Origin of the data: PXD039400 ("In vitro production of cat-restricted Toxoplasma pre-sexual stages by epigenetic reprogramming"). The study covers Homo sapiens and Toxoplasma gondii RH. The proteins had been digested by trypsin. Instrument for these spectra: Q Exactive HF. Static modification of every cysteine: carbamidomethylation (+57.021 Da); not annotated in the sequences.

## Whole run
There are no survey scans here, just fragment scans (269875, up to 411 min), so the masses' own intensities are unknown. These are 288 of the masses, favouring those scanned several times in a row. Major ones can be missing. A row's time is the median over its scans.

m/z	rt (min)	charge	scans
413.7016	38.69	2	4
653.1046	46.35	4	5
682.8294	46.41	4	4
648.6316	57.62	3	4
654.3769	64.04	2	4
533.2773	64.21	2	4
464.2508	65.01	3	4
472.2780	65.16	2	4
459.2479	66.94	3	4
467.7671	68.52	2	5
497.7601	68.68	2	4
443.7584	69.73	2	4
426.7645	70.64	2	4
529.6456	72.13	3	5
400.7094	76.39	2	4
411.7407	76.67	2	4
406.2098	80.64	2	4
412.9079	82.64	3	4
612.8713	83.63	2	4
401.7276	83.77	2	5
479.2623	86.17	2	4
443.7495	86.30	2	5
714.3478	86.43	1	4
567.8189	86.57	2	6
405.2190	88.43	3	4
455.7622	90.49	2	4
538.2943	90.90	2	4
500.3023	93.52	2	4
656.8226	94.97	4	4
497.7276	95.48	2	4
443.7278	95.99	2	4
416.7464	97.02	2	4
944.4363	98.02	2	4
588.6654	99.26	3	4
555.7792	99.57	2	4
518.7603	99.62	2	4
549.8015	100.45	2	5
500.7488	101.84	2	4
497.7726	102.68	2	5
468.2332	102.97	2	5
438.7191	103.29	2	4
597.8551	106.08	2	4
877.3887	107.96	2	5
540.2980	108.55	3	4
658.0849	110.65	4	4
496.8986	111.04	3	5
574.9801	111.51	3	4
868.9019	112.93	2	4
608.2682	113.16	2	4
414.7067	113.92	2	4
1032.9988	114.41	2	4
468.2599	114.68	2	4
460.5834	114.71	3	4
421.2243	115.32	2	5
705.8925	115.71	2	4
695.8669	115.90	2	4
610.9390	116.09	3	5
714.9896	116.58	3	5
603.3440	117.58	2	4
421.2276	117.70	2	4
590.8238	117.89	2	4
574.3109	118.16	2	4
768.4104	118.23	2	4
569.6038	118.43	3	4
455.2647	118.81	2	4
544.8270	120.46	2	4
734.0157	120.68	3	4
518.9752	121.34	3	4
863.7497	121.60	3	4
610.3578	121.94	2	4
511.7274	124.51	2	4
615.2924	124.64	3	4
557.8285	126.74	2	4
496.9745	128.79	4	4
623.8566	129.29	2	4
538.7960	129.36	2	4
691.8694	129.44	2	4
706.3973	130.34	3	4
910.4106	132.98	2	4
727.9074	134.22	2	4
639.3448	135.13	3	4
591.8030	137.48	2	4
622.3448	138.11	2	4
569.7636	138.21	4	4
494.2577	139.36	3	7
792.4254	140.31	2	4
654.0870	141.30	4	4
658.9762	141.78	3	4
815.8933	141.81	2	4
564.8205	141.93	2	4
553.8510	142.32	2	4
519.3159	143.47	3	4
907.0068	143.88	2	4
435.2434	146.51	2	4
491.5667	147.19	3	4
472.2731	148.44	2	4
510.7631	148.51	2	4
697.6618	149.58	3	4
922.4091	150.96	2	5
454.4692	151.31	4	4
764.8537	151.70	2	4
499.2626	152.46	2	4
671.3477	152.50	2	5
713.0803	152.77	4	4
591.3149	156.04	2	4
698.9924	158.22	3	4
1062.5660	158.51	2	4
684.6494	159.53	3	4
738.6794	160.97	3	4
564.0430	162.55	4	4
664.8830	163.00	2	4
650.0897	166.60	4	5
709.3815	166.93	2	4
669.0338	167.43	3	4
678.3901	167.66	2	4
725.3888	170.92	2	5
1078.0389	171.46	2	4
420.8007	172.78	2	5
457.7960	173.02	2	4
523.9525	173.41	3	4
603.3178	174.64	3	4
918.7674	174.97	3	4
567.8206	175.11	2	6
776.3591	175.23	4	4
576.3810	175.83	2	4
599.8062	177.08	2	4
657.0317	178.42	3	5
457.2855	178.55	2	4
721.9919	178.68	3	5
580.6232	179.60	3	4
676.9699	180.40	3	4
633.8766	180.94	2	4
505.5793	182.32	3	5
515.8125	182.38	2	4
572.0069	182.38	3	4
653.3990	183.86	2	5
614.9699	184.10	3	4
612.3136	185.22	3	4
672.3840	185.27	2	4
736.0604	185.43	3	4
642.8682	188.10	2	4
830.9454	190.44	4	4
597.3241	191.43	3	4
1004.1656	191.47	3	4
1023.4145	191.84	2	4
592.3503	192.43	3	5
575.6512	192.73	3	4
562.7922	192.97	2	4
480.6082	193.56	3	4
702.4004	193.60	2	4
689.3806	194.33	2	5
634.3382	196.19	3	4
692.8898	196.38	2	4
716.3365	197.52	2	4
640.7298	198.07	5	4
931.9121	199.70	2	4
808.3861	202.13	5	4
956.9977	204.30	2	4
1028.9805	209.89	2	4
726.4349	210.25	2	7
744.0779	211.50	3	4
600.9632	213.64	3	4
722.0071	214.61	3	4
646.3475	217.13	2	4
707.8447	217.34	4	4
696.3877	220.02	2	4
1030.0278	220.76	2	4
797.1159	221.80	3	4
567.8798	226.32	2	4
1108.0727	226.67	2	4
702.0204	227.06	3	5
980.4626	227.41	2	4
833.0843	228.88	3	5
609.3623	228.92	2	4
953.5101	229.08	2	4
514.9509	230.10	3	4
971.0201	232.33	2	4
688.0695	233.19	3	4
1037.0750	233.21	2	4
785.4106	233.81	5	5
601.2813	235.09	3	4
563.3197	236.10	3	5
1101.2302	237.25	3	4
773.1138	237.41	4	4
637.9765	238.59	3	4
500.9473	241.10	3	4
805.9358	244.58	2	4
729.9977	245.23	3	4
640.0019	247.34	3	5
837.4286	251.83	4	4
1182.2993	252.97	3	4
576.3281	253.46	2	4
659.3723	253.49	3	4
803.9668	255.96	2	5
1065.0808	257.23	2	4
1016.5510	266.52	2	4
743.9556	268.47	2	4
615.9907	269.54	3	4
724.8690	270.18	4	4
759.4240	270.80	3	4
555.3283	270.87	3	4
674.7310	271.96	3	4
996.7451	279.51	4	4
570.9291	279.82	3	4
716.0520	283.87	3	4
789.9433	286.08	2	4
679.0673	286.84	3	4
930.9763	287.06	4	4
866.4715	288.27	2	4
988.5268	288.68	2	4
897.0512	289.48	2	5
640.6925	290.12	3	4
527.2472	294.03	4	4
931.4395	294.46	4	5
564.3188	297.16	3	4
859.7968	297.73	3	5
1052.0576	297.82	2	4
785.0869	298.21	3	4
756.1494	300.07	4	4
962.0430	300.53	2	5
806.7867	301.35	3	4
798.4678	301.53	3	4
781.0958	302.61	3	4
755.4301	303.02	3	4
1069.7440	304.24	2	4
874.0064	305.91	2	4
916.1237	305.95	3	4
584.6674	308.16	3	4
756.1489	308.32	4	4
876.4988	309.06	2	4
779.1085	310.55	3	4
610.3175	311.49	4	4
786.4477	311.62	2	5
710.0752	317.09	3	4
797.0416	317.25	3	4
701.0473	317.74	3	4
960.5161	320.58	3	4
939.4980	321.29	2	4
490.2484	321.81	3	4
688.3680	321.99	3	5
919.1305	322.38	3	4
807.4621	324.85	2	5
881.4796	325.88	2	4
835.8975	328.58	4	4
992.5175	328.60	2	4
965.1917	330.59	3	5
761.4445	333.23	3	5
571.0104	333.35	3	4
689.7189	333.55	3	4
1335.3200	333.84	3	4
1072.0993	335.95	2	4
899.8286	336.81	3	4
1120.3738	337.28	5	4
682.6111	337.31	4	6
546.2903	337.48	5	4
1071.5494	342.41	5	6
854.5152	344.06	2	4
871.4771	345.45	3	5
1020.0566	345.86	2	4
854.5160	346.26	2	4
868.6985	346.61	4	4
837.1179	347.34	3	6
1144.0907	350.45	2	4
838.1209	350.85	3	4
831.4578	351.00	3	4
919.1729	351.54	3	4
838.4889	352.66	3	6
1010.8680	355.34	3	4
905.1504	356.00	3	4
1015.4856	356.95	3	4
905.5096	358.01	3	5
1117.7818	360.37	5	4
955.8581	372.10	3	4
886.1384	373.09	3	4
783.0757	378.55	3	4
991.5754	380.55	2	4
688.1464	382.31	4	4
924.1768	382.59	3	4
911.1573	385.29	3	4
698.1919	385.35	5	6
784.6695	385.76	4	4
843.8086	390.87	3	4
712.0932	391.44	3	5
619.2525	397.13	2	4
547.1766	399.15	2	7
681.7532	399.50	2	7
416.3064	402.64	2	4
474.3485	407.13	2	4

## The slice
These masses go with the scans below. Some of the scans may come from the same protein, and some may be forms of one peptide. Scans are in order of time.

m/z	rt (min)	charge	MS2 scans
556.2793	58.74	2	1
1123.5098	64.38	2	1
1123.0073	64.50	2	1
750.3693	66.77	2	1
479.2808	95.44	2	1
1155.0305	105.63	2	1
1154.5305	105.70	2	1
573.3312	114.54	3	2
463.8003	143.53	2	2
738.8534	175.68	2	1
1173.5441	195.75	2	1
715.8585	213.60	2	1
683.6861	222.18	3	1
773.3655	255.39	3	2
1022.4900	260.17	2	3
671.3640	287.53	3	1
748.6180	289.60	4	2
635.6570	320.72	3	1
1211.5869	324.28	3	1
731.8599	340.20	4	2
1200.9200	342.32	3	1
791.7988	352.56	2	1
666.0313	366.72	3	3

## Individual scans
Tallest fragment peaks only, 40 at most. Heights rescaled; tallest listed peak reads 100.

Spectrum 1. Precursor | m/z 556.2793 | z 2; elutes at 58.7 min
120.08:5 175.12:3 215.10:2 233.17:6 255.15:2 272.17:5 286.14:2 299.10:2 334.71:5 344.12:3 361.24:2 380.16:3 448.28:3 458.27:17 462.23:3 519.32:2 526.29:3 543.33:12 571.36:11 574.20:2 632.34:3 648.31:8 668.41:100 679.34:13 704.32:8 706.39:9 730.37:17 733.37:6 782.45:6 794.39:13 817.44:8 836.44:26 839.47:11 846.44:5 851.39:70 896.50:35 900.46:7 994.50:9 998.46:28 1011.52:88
Peptide matches:
1. IFGDCASTIK, confident, 99%
What each peak is: 120.08 [imm(F)]; 233.17 [a2]; 361.24 [y3]; 448.28 [y4]; 519.32 [y5]; 679.34 [y6]; 851.39 [y8]; 998.46 [y9]

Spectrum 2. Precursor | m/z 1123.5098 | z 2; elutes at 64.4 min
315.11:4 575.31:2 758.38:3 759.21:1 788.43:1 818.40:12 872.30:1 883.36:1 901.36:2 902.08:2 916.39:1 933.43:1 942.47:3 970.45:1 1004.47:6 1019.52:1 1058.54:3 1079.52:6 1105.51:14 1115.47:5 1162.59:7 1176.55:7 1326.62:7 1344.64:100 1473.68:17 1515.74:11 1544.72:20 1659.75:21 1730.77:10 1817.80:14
Peptide matches:
1. GPCLSADAEPAATADNETLEGR at M+1, confident, 99%
What each peak is: 315.11 [b3]; 575.31 [y5]; 818.40 [y7]; 883.36 [b9-H2O]; 901.36 [b9]; 916.39 [y8-NH3]; 933.43 [y8]; 1004.47 [y9]; 1105.51 [y10]; 1176.55 [y11]; 1326.62 [y13-H2O]; 1344.64 [y13]; 1473.68 [y14]; 1544.72 [y15]; 1659.75 [y16]; 1730.77 [y17]; 1817.80 [y18]

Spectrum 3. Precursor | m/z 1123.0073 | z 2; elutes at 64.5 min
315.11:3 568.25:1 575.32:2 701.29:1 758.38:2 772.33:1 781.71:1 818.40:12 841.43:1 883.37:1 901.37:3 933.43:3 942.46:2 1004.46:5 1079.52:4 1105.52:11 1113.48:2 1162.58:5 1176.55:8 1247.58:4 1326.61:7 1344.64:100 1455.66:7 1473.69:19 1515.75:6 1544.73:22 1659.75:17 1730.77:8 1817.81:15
Peptide matches:
1. GPCLSADAEPAATADNETLEGR, confident, 99%
What each peak is: 315.11 [b3]; 568.25 [b6-H2O]; 575.32 [y5]; 701.29 [b7]; 772.33 [b8]; 818.40 [y7]; 883.37 [b9-H2O]; 901.37 [b9]; 933.43 [y8]; 1004.46 [y9]; 1105.52 [y10]; 1176.55 [y11]; 1247.58 [y12]; 1326.61 [y13-H2O]; 1344.64 [y13]; 1455.66 [y14-H2O]; 1473.69 [y14]; 1544.73 [y15]; 1659.75 [y16]; 1730.77 [y17]; 1817.81 [y18]

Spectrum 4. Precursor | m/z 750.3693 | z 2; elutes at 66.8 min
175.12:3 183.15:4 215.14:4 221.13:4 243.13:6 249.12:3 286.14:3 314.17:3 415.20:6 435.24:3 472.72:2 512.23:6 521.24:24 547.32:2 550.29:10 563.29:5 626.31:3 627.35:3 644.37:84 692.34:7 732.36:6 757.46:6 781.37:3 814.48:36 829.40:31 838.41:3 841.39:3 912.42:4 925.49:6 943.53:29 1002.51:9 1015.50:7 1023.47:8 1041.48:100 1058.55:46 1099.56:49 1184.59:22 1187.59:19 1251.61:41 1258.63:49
Peptide matches:
1. TFPIPDHEQPYR, confident, 99%
What each peak is: 175.12 [y1]; 221.13 [a2]; 249.12 [b2]; 415.20 [y6^2]; 435.24 [y3]; 472.72 [y7^2]; 512.23 [y8-H2O^2]; 521.24 [y8^2]; 563.29 [y4]; 626.31 [y10^2]; 692.34 [y5]; 829.40 [y6]; 1023.47 [y8-H2O]; 1041.48 [y8]; 1251.61 [y10]
Further peaks fit a co-eluting peptide: LEAEDEGIPSTAIR (2+), giving 243.13 [b2]; 314.17 [b3]; 547.32 [y5]; 644.37 [y6]; 814.48 [y8]; 943.53 [y9]; 1058.55 [y10]; 1187.59 [y11]; 1258.63 [y12]

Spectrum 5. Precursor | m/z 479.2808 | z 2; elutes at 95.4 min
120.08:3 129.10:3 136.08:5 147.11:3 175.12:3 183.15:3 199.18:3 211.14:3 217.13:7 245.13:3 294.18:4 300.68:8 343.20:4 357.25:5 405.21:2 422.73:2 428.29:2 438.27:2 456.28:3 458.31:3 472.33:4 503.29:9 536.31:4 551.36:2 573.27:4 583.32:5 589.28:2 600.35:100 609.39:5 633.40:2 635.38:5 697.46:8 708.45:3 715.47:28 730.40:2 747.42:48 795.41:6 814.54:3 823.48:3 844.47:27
Peptide matches:
1. LPFPQSLR, confident, 99%
What each peak is: 120.08 [imm(F)]; 175.12 [y1]; 183.15 [a2]; 211.14 [b2]; 217.13 [internal PF-CO]; 245.13 [internal PF]; 300.68 [y5^2]; 422.73 [y7^2]; 503.29 [y4]; 583.32 [b5]; 600.35 [y5]; 730.40 [y6-NH3]; 747.42 [y6]; 844.47 [y7]

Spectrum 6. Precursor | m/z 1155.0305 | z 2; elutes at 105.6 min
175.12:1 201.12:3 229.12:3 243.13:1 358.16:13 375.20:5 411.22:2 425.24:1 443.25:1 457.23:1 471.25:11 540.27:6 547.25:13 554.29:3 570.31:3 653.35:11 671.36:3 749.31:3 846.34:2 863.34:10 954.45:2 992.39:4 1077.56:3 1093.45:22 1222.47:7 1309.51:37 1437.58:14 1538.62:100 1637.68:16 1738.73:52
Peptide matches:
1. DLELVTVTQSETENSDGDAER at M+1, confident, 99%
What each peak is: 175.12 [y1]; 201.12 [a2]; 229.12 [b2]; 243.13 [internal LE]; 358.16 [b3]; 375.20 [y3]; 443.25 [a4]; 471.25 [b4]; 547.25 [y5]; 570.31 [b5]; 653.35 [b6-H2O]; 671.36 [b6]; 749.31 [y7]; 846.34 [y8-NH3]; 863.34 [y8]; 992.39 [y9]; 1093.45 [y10]; 1222.47 [y11]; 1309.51 [y12]; 1437.58 [y13]; 1538.62 [y14]; 1637.68 [y15]; 1738.73 [y16]

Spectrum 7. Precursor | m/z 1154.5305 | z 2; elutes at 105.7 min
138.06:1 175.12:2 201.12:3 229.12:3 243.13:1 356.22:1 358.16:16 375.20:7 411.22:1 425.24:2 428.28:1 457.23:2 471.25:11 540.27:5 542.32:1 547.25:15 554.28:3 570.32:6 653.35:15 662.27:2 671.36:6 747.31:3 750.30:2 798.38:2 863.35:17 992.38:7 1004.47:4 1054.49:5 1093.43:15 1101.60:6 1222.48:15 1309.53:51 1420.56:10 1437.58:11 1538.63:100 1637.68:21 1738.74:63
Peptide matches:
1. DLELVTVTQSETENSDGDAER, confident, 99%
What each peak is: 175.12 [y1]; 201.12 [a2]; 229.12 [b2]; 243.13 [internal LE]; 356.22 [internal LEL]; 358.16 [b3]; 375.20 [y3]; 471.25 [b4]; 542.32 [a5]; 547.25 [y5]; 570.32 [b5]; 653.35 [b6-H2O]; 662.27 [y6]; 671.36 [b6]; 863.35 [y8]; 992.38 [y9]; 1093.43 [y10]; 1222.48 [y11]; 1309.53 [y12]; 1420.56 [y13-NH3]; 1437.58 [y13]; 1538.63 [y14]; 1637.68 [y15]; 1738.74 [y16]

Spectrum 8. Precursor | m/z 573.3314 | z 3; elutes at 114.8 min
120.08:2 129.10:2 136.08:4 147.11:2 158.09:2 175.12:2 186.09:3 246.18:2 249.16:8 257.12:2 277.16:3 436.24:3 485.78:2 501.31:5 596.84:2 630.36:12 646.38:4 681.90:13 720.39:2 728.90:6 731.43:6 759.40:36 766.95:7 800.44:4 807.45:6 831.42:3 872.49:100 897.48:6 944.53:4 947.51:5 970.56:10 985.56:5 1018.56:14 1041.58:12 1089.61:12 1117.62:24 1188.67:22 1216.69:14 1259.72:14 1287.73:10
Peptide matches:
1. NAAVAVYRPVNAFVVK, confident, 99%
What each peak is: 120.08 [imm(F)]; 129.10 [y1-H2O]; 136.08 [imm(Y)]; 147.11 [y1]; 158.09 [a2]; 186.09 [b2]; 246.18 [y2]; 257.12 [b3]; 596.84 [y10^2]; 646.38 [y11^2]; 681.90 [y12^2]; 731.43 [y13^2]; 766.95 [y14^2]; 1041.58 [b10]

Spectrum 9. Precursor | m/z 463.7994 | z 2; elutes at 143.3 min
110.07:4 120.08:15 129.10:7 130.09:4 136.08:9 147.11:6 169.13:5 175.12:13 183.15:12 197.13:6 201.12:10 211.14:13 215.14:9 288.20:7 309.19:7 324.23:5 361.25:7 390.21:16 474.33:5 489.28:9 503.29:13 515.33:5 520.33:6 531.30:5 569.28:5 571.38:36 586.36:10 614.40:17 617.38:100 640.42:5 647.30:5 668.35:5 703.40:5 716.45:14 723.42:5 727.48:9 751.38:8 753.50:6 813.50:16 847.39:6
Peptide matches:
1. LPVPVVFR, probable, 90%
What each peak is: 120.08 [imm(F)]; 169.13 [internal PV-CO]; 175.12 [y1]; 183.15 [a2]; 197.13 [internal PV]; 211.14 [b2]; 309.19 [y5^2]; 520.33 [y4]; 617.38 [y5]; 716.45 [y6]; 813.50 [y7]

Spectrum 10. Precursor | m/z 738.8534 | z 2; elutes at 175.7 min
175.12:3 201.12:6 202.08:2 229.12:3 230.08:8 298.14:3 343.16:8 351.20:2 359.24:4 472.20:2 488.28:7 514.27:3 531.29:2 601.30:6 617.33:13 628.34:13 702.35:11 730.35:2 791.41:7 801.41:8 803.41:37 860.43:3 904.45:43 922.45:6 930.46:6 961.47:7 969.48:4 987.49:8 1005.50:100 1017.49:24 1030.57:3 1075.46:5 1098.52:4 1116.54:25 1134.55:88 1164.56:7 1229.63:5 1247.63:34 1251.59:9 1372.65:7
Peptide matches:
1. NDLETTWEEALR, confident, 99%
What each peak is: 175.12 [y1]; 201.12 [internal DL-CO]; 202.08 [a2]; 229.12 [internal DL]; 230.08 [b2]; 343.16 [b3]; 359.24 [y3]; 472.20 [b4]; 488.28 [y4]; 617.33 [y5]; 803.41 [y6]; 904.45 [y7]; 987.49 [y8-H2O]; 1005.50 [y8]; 1116.54 [y9-H2O]; 1134.55 [y9]; 1229.63 [y10-H2O]; 1247.63 [y10]

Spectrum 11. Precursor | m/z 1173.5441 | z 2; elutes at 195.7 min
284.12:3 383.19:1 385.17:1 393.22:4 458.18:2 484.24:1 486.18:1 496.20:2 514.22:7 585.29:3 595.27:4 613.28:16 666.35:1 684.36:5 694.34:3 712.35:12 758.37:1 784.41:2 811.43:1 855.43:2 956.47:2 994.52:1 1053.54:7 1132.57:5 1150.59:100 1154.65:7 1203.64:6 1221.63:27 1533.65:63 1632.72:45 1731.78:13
Peptide matches: no confident match

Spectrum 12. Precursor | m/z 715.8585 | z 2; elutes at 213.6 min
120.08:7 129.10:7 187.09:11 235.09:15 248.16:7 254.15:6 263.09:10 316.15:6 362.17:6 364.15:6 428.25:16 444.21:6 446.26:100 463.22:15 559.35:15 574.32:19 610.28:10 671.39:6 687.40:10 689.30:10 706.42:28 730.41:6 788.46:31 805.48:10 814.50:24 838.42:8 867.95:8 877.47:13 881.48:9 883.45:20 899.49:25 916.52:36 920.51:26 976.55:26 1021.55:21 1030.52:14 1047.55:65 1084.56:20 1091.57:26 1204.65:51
Peptide matches:
1. MMFTDVFIPTTK, confident, 99%
What each peak is: 120.08 [imm(F)]; 129.10 [y1-H2O]; 235.09 [a2]; 248.16 [y2]; 263.09 [b2]; 316.15 [internal TDV]; 362.17 [internal DVF]; 364.15 [internal FTD]; 428.25 [y4-H2O]; 446.26 [y4]; 463.22 [internal FTDV]; 559.35 [y5]; 706.42 [y6]; 788.46 [y7-NH3]; 805.48 [y7]; 920.51 [y8]; 1021.55 [y9]
Further peaks fit a co-eluting peptide: LASLMQTILQGEK (2+), giving 574.32 [y5]; 687.40 [y6]; 916.52 [y8]; 1047.55 [y9]

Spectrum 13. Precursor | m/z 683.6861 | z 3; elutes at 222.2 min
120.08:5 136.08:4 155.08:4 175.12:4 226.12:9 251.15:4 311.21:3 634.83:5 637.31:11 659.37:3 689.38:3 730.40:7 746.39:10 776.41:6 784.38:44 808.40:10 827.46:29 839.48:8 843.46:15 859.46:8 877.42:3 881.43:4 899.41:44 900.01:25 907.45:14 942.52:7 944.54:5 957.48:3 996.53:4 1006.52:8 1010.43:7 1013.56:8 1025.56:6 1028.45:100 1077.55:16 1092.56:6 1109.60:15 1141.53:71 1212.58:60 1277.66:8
Peptide matches:
1. YSVFFQSLAVVEQEM(+15.99)KK, probable, 90%
What each peak is: 120.08 [imm(F)]; 136.08 [imm(Y)]; 808.40 [y6]; 843.46 [y7-CH4SO]; 907.45 [y7]; 942.52 [y8-CH4SO]; 1006.52 [y8]; 1013.56 [y9-CH4SO]; 1077.55 [y9]; 1277.66 [y11]
Further peaks fit a co-eluting peptide: GPALEDFFWER (2+), giving 155.08 [b2]; 175.12 [y1]; 226.12 [b3]; 637.31 [y4]; 784.38 [y5]; 1028.45 [y7]; 1141.53 [y8]

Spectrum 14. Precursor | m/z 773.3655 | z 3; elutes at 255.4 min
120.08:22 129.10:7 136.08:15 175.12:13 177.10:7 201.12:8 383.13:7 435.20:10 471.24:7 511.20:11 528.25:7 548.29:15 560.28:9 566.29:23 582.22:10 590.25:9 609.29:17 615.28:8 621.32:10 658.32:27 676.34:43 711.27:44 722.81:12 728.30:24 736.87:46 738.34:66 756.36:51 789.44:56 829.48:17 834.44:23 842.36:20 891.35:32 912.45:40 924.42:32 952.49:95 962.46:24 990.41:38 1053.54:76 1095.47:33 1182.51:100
Peptide matches:
1. AFSLGFTANNLSGNWGDYIDR, probable, 90%
What each peak is: 120.08 [imm(F)]; 136.08 [imm(Y)]; 175.12 [y1]; 548.29 [y4-H2O]; 566.29 [y4]; 738.34 [y6]; 924.42 [y7]; 1095.47 [y9]; 1182.51 [y10]
Further peaks fit a co-eluting peptide: GFFDPNTEENLTYLQLMER (3+), giving 435.20 [y3]; 676.34 [y5]; 952.49 [y7]; 1053.54 [y8]

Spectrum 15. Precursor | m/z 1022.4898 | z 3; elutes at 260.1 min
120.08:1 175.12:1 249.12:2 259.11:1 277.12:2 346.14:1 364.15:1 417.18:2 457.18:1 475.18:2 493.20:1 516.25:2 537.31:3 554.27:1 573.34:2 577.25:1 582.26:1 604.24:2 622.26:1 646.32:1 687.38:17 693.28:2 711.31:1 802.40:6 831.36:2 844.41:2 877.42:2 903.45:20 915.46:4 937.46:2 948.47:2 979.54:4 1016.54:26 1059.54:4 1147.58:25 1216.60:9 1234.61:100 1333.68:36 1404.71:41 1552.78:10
Peptide matches: unidentified
Seems to contain ions of: EFESFAVSMLTDNGEVLR (2+), giving 175.12 [y1]; 277.12 [b2]; 573.34 [y5]; 687.38 [y6]; 802.40 [y7]; 903.45 [y8]; 1016.54 [y9]; 1147.58 [y10]; 1234.61 [y11]; 1333.68 [y12]; 1404.71 [y13]

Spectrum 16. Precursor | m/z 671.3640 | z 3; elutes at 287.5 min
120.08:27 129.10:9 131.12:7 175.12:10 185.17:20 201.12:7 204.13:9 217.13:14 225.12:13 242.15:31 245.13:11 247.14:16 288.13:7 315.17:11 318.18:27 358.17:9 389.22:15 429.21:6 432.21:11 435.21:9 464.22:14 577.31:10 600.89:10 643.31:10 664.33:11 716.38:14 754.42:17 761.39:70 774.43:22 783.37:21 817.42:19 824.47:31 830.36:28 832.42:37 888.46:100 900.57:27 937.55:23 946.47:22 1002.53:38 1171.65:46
Peptide matches:
1. LQFVAFASFIATHM(+15.99)AITK, probable, 90%
What each peak is: 120.08 [imm(F)]; 129.10 [y1-H2O]; 225.12 [b2-NH3]; 242.15 [b2]; 318.18 [internal FVA]; 389.22 [b3]; 716.38 [y6]; 817.42 [y7]; 888.46 [y8]; 937.55 [y9-CH4SO]; 1171.65 [y11-CH4SO]

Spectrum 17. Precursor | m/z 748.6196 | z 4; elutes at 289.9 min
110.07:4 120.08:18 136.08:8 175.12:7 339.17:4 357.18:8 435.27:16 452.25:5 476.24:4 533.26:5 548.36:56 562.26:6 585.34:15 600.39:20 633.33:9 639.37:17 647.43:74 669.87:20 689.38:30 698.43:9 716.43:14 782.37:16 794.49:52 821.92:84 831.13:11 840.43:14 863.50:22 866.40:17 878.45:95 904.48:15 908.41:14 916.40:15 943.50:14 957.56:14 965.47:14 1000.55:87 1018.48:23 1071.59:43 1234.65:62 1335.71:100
Peptide matches:
1. FGPTLPDHAYYGEHATYNYFVLFIR, probable, 90%
What each peak is: 110.07 [imm(H)]; 120.08 [imm(F)]; 136.08 [imm(Y)]; 175.12 [y1]; 435.27 [y3]; 548.36 [y4]; 647.43 [y5]; 794.49 [y6]; 957.56 [y7]; 1071.59 [y8]; 1234.65 [y9]; 1335.71 [y10]

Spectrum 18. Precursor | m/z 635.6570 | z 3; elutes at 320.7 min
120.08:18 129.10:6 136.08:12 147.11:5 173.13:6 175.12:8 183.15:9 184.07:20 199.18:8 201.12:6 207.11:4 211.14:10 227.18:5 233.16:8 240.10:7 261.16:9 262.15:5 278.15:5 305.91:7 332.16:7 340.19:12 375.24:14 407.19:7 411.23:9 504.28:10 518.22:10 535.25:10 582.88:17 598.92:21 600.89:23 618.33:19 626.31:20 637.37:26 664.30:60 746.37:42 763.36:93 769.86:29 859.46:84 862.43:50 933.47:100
Relative to scan 13, this peptide measures about 144.09 Da lighter. Shifted by that mass: scan 13's y6 to 664.30 (y5 here), y7 to 763.36 (y6 here), y8 to 862.43 (y7 here), y9 to 933.47 (y8 here).
Peptide matches:
1. YSVFFQSLAVVEQEMK, confident, 99%
What each peak is: 120.08 [imm(F)]; 129.10 [y1-H2O]; 136.08 [imm(Y)]; 147.11 [y1]; 173.13 [internal SL-CO]; 201.12 [internal SL]; 278.15 [y2]; 332.16 [b3-H2O]; 407.19 [y3]; 518.22 [y4-NH3]; 535.25 [y4]; 626.31 [b5-H2O]; 664.30 [y5]; 763.36 [y6]; 862.43 [y7]; 933.47 [y8]

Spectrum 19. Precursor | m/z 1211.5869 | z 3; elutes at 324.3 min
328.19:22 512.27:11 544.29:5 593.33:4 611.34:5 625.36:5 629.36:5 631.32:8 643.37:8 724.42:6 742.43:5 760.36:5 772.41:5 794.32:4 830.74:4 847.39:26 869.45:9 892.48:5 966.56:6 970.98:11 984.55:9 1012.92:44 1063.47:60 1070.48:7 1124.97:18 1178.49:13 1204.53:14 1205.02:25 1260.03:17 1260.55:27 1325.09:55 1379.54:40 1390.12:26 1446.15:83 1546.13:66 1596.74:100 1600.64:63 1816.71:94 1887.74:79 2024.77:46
Peptide matches:
1. LVDITSLLELQAAQLHASEGFW(+31.99)DSESEQQEAR, possible, 40%
What each peak is: 328.19 [b3]; 611.34 [b6-H2O]; 629.36 [b6]; 631.32 [y5]; 724.42 [b7-H2O]; 742.43 [b7]; 760.36 [y6]; 847.39 [y7]; 966.56 [b9-H2O]; 984.55 [b9]; 1012.92 [y17^2]; 1063.47 [y9]; 1124.97 [y19-NH3^2]; 1178.49 [y10]; 1204.53 [y21^2]; 1205.02 [y21^2+i]; 1260.03 [y22-NH3^2]; 1325.09 [y23^2]; 1379.54 [y11-NH3]; 1446.15 [y25^2]; 1596.74 [y28^2]; 1600.64 [y13]; 1816.71 [y15]; 1887.74 [y16]

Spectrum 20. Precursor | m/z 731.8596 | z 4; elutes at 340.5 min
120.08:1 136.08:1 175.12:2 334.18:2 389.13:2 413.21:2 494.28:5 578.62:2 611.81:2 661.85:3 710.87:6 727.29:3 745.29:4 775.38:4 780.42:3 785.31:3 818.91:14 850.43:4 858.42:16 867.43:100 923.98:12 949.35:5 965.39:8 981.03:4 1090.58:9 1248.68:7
Peptide matches:
1. DGDTENIGYIIPSEVVSHFLEDYRR, probable, 90%
What each peak is: 120.08 [imm(F)]; 136.08 [imm(Y)]; 175.12 [y1]; 334.18 [internal IGY]; 389.13 [b4]; 413.21 [internal PSEV]; 494.28 [y3]; 578.62 [y14^3]; 611.81 [y9^2]; 710.87 [y11^2]; 727.29 [b7-H2O]; 745.29 [b7]; 775.38 [y12^2]; 785.31 [b8-NH3]; 818.91 [y13^2]; 858.42 [y14-H2O^2]; 867.43 [y14^2]; 923.98 [y15^2]; 965.39 [b9]

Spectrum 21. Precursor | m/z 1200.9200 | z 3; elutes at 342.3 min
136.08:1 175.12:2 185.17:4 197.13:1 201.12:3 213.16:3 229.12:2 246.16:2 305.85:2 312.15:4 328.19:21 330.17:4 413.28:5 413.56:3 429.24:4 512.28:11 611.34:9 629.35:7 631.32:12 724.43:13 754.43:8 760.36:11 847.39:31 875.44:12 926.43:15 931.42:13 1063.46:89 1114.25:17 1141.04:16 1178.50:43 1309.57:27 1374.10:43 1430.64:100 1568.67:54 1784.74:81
Peptide matches:
1. LVDITSLLELQAAQLHASEGFWDSESEQQEAR, probable, 90%
What each peak is: 175.12 [y1]; 185.17 [a2]; 201.12 [internal SL]; 213.16 [b2]; 246.16 [y2]; 312.15 [internal DIT-H2O]; 328.19 [b3]; 330.17 [internal DIT]; 429.24 [internal VDIT]; 611.34 [b6-H2O]; 629.35 [b6]; 631.32 [y5]; 724.43 [b7-H2O]; 760.36 [y6]; 847.39 [y7]; 1063.46 [y9]; 1178.50 [y10]; 1568.67 [y13]; 1784.74 [y15]

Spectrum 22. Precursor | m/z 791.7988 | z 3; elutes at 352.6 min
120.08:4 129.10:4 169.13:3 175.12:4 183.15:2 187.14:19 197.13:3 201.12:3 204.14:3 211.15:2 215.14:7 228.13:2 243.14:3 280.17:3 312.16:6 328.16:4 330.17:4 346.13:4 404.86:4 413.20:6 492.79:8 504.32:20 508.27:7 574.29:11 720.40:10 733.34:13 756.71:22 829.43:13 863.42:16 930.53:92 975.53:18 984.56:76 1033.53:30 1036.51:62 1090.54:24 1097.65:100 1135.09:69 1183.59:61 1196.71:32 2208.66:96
Peptide matches:
1. RPQYLIVGGLVFVPLSEPFLK at M+1, probable, 90%
What each peak is: 120.08 [imm(F)]; 129.10 [y1-H2O]; 204.14 [y3^2]; 312.16 [internal LSE-H2O]; 330.17 [internal LSE]; 492.79 [b9^2]; 504.32 [y4]; 720.40 [y6]; 930.53 [y8]; 984.56 [b9]; 1097.65 [b10]; 1196.71 [b11]

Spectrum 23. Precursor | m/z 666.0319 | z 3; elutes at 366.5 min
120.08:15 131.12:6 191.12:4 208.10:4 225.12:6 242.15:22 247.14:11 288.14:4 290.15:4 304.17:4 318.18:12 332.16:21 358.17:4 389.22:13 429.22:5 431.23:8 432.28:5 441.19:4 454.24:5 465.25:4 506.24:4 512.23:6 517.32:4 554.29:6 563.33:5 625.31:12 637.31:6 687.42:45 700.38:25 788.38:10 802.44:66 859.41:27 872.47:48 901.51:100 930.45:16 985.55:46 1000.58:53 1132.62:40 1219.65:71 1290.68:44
Against scan 16, the neutral mass is about 16.00 Da lighter. Shared peaks include scan 16's b2 and b3. Shifted by that mass: that scan's y6 to 700.38, y8 to 872.47.
Peptide matches:
1. LQFVAFASFIATHMAITK, confident, 99%
What each peak is: 120.08 [imm(F)]; 225.12 [b2-NH3]; 242.15 [b2]; 247.14 [internal FV]; 290.15 [internal AFA]; 318.18 [internal FVA]; 389.22 [b3]; 432.28 [y4]; 441.19 [internal ATHM]; 563.33 [y5]; 700.38 [y6]; 872.47 [y8]; 985.55 [y9]; 1132.62 [y10]; 1219.65 [y11]; 1290.68 [y12]

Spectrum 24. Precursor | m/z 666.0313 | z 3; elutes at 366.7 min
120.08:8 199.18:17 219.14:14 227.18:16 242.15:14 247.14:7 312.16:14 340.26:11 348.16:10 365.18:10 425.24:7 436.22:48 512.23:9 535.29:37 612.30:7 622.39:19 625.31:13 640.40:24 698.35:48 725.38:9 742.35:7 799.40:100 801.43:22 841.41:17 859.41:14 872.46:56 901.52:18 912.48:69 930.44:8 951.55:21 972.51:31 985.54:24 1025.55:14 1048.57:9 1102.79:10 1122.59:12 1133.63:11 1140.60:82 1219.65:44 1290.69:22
Same precursor as scan 23 and at about the same time. Shared peaks include that scan's b2, y8, y9, y11 and y12.
Peptide matches:
1. LQFVAFASFIATHMAITK, probable, 90%
What each peak is: 120.08 [imm(F)]; 242.15 [b2]; 801.43 [y7]; 872.46 [y8]; 985.54 [y9]; 1219.65 [y11]; 1290.69 [y12]

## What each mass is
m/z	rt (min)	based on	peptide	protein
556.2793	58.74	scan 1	IFGDCASTIK	Uncharacterized protein (B9Q1K1)
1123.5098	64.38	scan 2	GPCLSADAEPAATADNETLEGR at M+1	Sulfite exporter TauE/SafE protein (V4YYT0)
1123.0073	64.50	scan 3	GPCLSADAEPAATADNETLEGR	Sulfite exporter TauE/SafE protein (V4YYT0)
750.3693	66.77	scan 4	TFPIPDHEQPYR	Uncharacterized protein (B9Q1K1)
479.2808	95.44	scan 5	LPFPQSLR	Sulfite exporter TauE/SafE protein (V4YYT0)
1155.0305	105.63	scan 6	DLELVTVTQSETENSDGDAER at M+1	Sulfite exporter TauE/SafE protein (V4YYT0)
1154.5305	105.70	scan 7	DLELVTVTQSETENSDGDAER	Sulfite exporter TauE/SafE protein (V4YYT0)
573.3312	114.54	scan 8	NAAVAVYRPVNAFVVK	Uncharacterized protein (B9Q1K1)
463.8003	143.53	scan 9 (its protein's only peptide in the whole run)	LPVPVVFR	Putative 50S ribosomal protein L16 (B9Q2A2) (rests on one peptide)
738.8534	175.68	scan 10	NDLETTWEEALR	Uncharacterized protein (B9Q1K1)
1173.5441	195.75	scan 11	unknown	-
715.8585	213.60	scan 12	MMFTDVFIPTTK	Uncharacterized protein (B9Q1K1)
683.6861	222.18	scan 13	YSVFFQSLAVVEQEM(+15.99)KK	PSMD6
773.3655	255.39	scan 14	AFSLGFTANNLSGNWGDYIDR	Uncharacterized protein (B9Q1K1)
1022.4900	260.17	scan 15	unknown	-
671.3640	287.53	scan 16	LQFVAFASFIATHM(+15.99)AITK	Uncharacterized protein (B9Q1K1)
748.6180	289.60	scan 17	FGPTLPDHAYYGEHATYNYFVLFIR	Uncharacterized protein (B9Q1K1)
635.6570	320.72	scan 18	YSVFFQSLAVVEQEMK	PSMD6
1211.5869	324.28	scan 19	LVDITSLLELQAAQLHASEGFW(+31.99)DSESEQQEAR (only a guess)	Uncharacterized protein (B9Q1K1), if the peptide is right
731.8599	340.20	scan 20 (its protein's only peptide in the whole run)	DGDTENIGYIIPSEVVSHFLEDYRR	Trypsin domain-containing protein (V4YI07) (rests on one peptide)
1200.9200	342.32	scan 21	LVDITSLLELQAAQLHASEGFWDSESEQQEAR	Uncharacterized protein (B9Q1K1)
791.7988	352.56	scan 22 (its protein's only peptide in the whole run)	RPQYLIVGGLVFVPLSEPFLK at M+1	Trypsin domain-containing protein (V4YI07) (rests on one peptide)
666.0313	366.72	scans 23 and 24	LQFVAFASFIATHMAITK	Uncharacterized protein (B9Q1K1)

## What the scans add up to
- Scans 1, 4, 8, 10, 12, 14, 16, 17, 21, 23 and 24: 9 peptides of Uncharacterized protein (BN1205_089150, B9Q1K1, Toxoplasma gondii). These scans cover residues 53-77, 86-111, 118-135, 144-175, 184-195, 254-286 and 299-310 of its 310 residues. Scan 19 may belong here too.
- Scans 2, 3, 5, 6 and 7: 3 peptides of Sulfite exporter TauE/SafE protein (TGVEG_205300, V4YYT0, Toxoplasma gondii). These scans cover residues 363-384, 395-415 and 452-459 of its 697 residues.
- Scans 13 and 18: 2 peptides of 26S proteasome non-ATPase regulatory subunit 6 (PSMD6, Q15008, Homo sapiens). These scans cover residues 268-284 of its 389 residues.
- Scans 20 and 22: 2 peptides of Trypsin domain-containing protein (BN1205_028600, V4YI07, Toxoplasma gondii). These scans cover residues 454-478 and 603-623 of its 741 residues.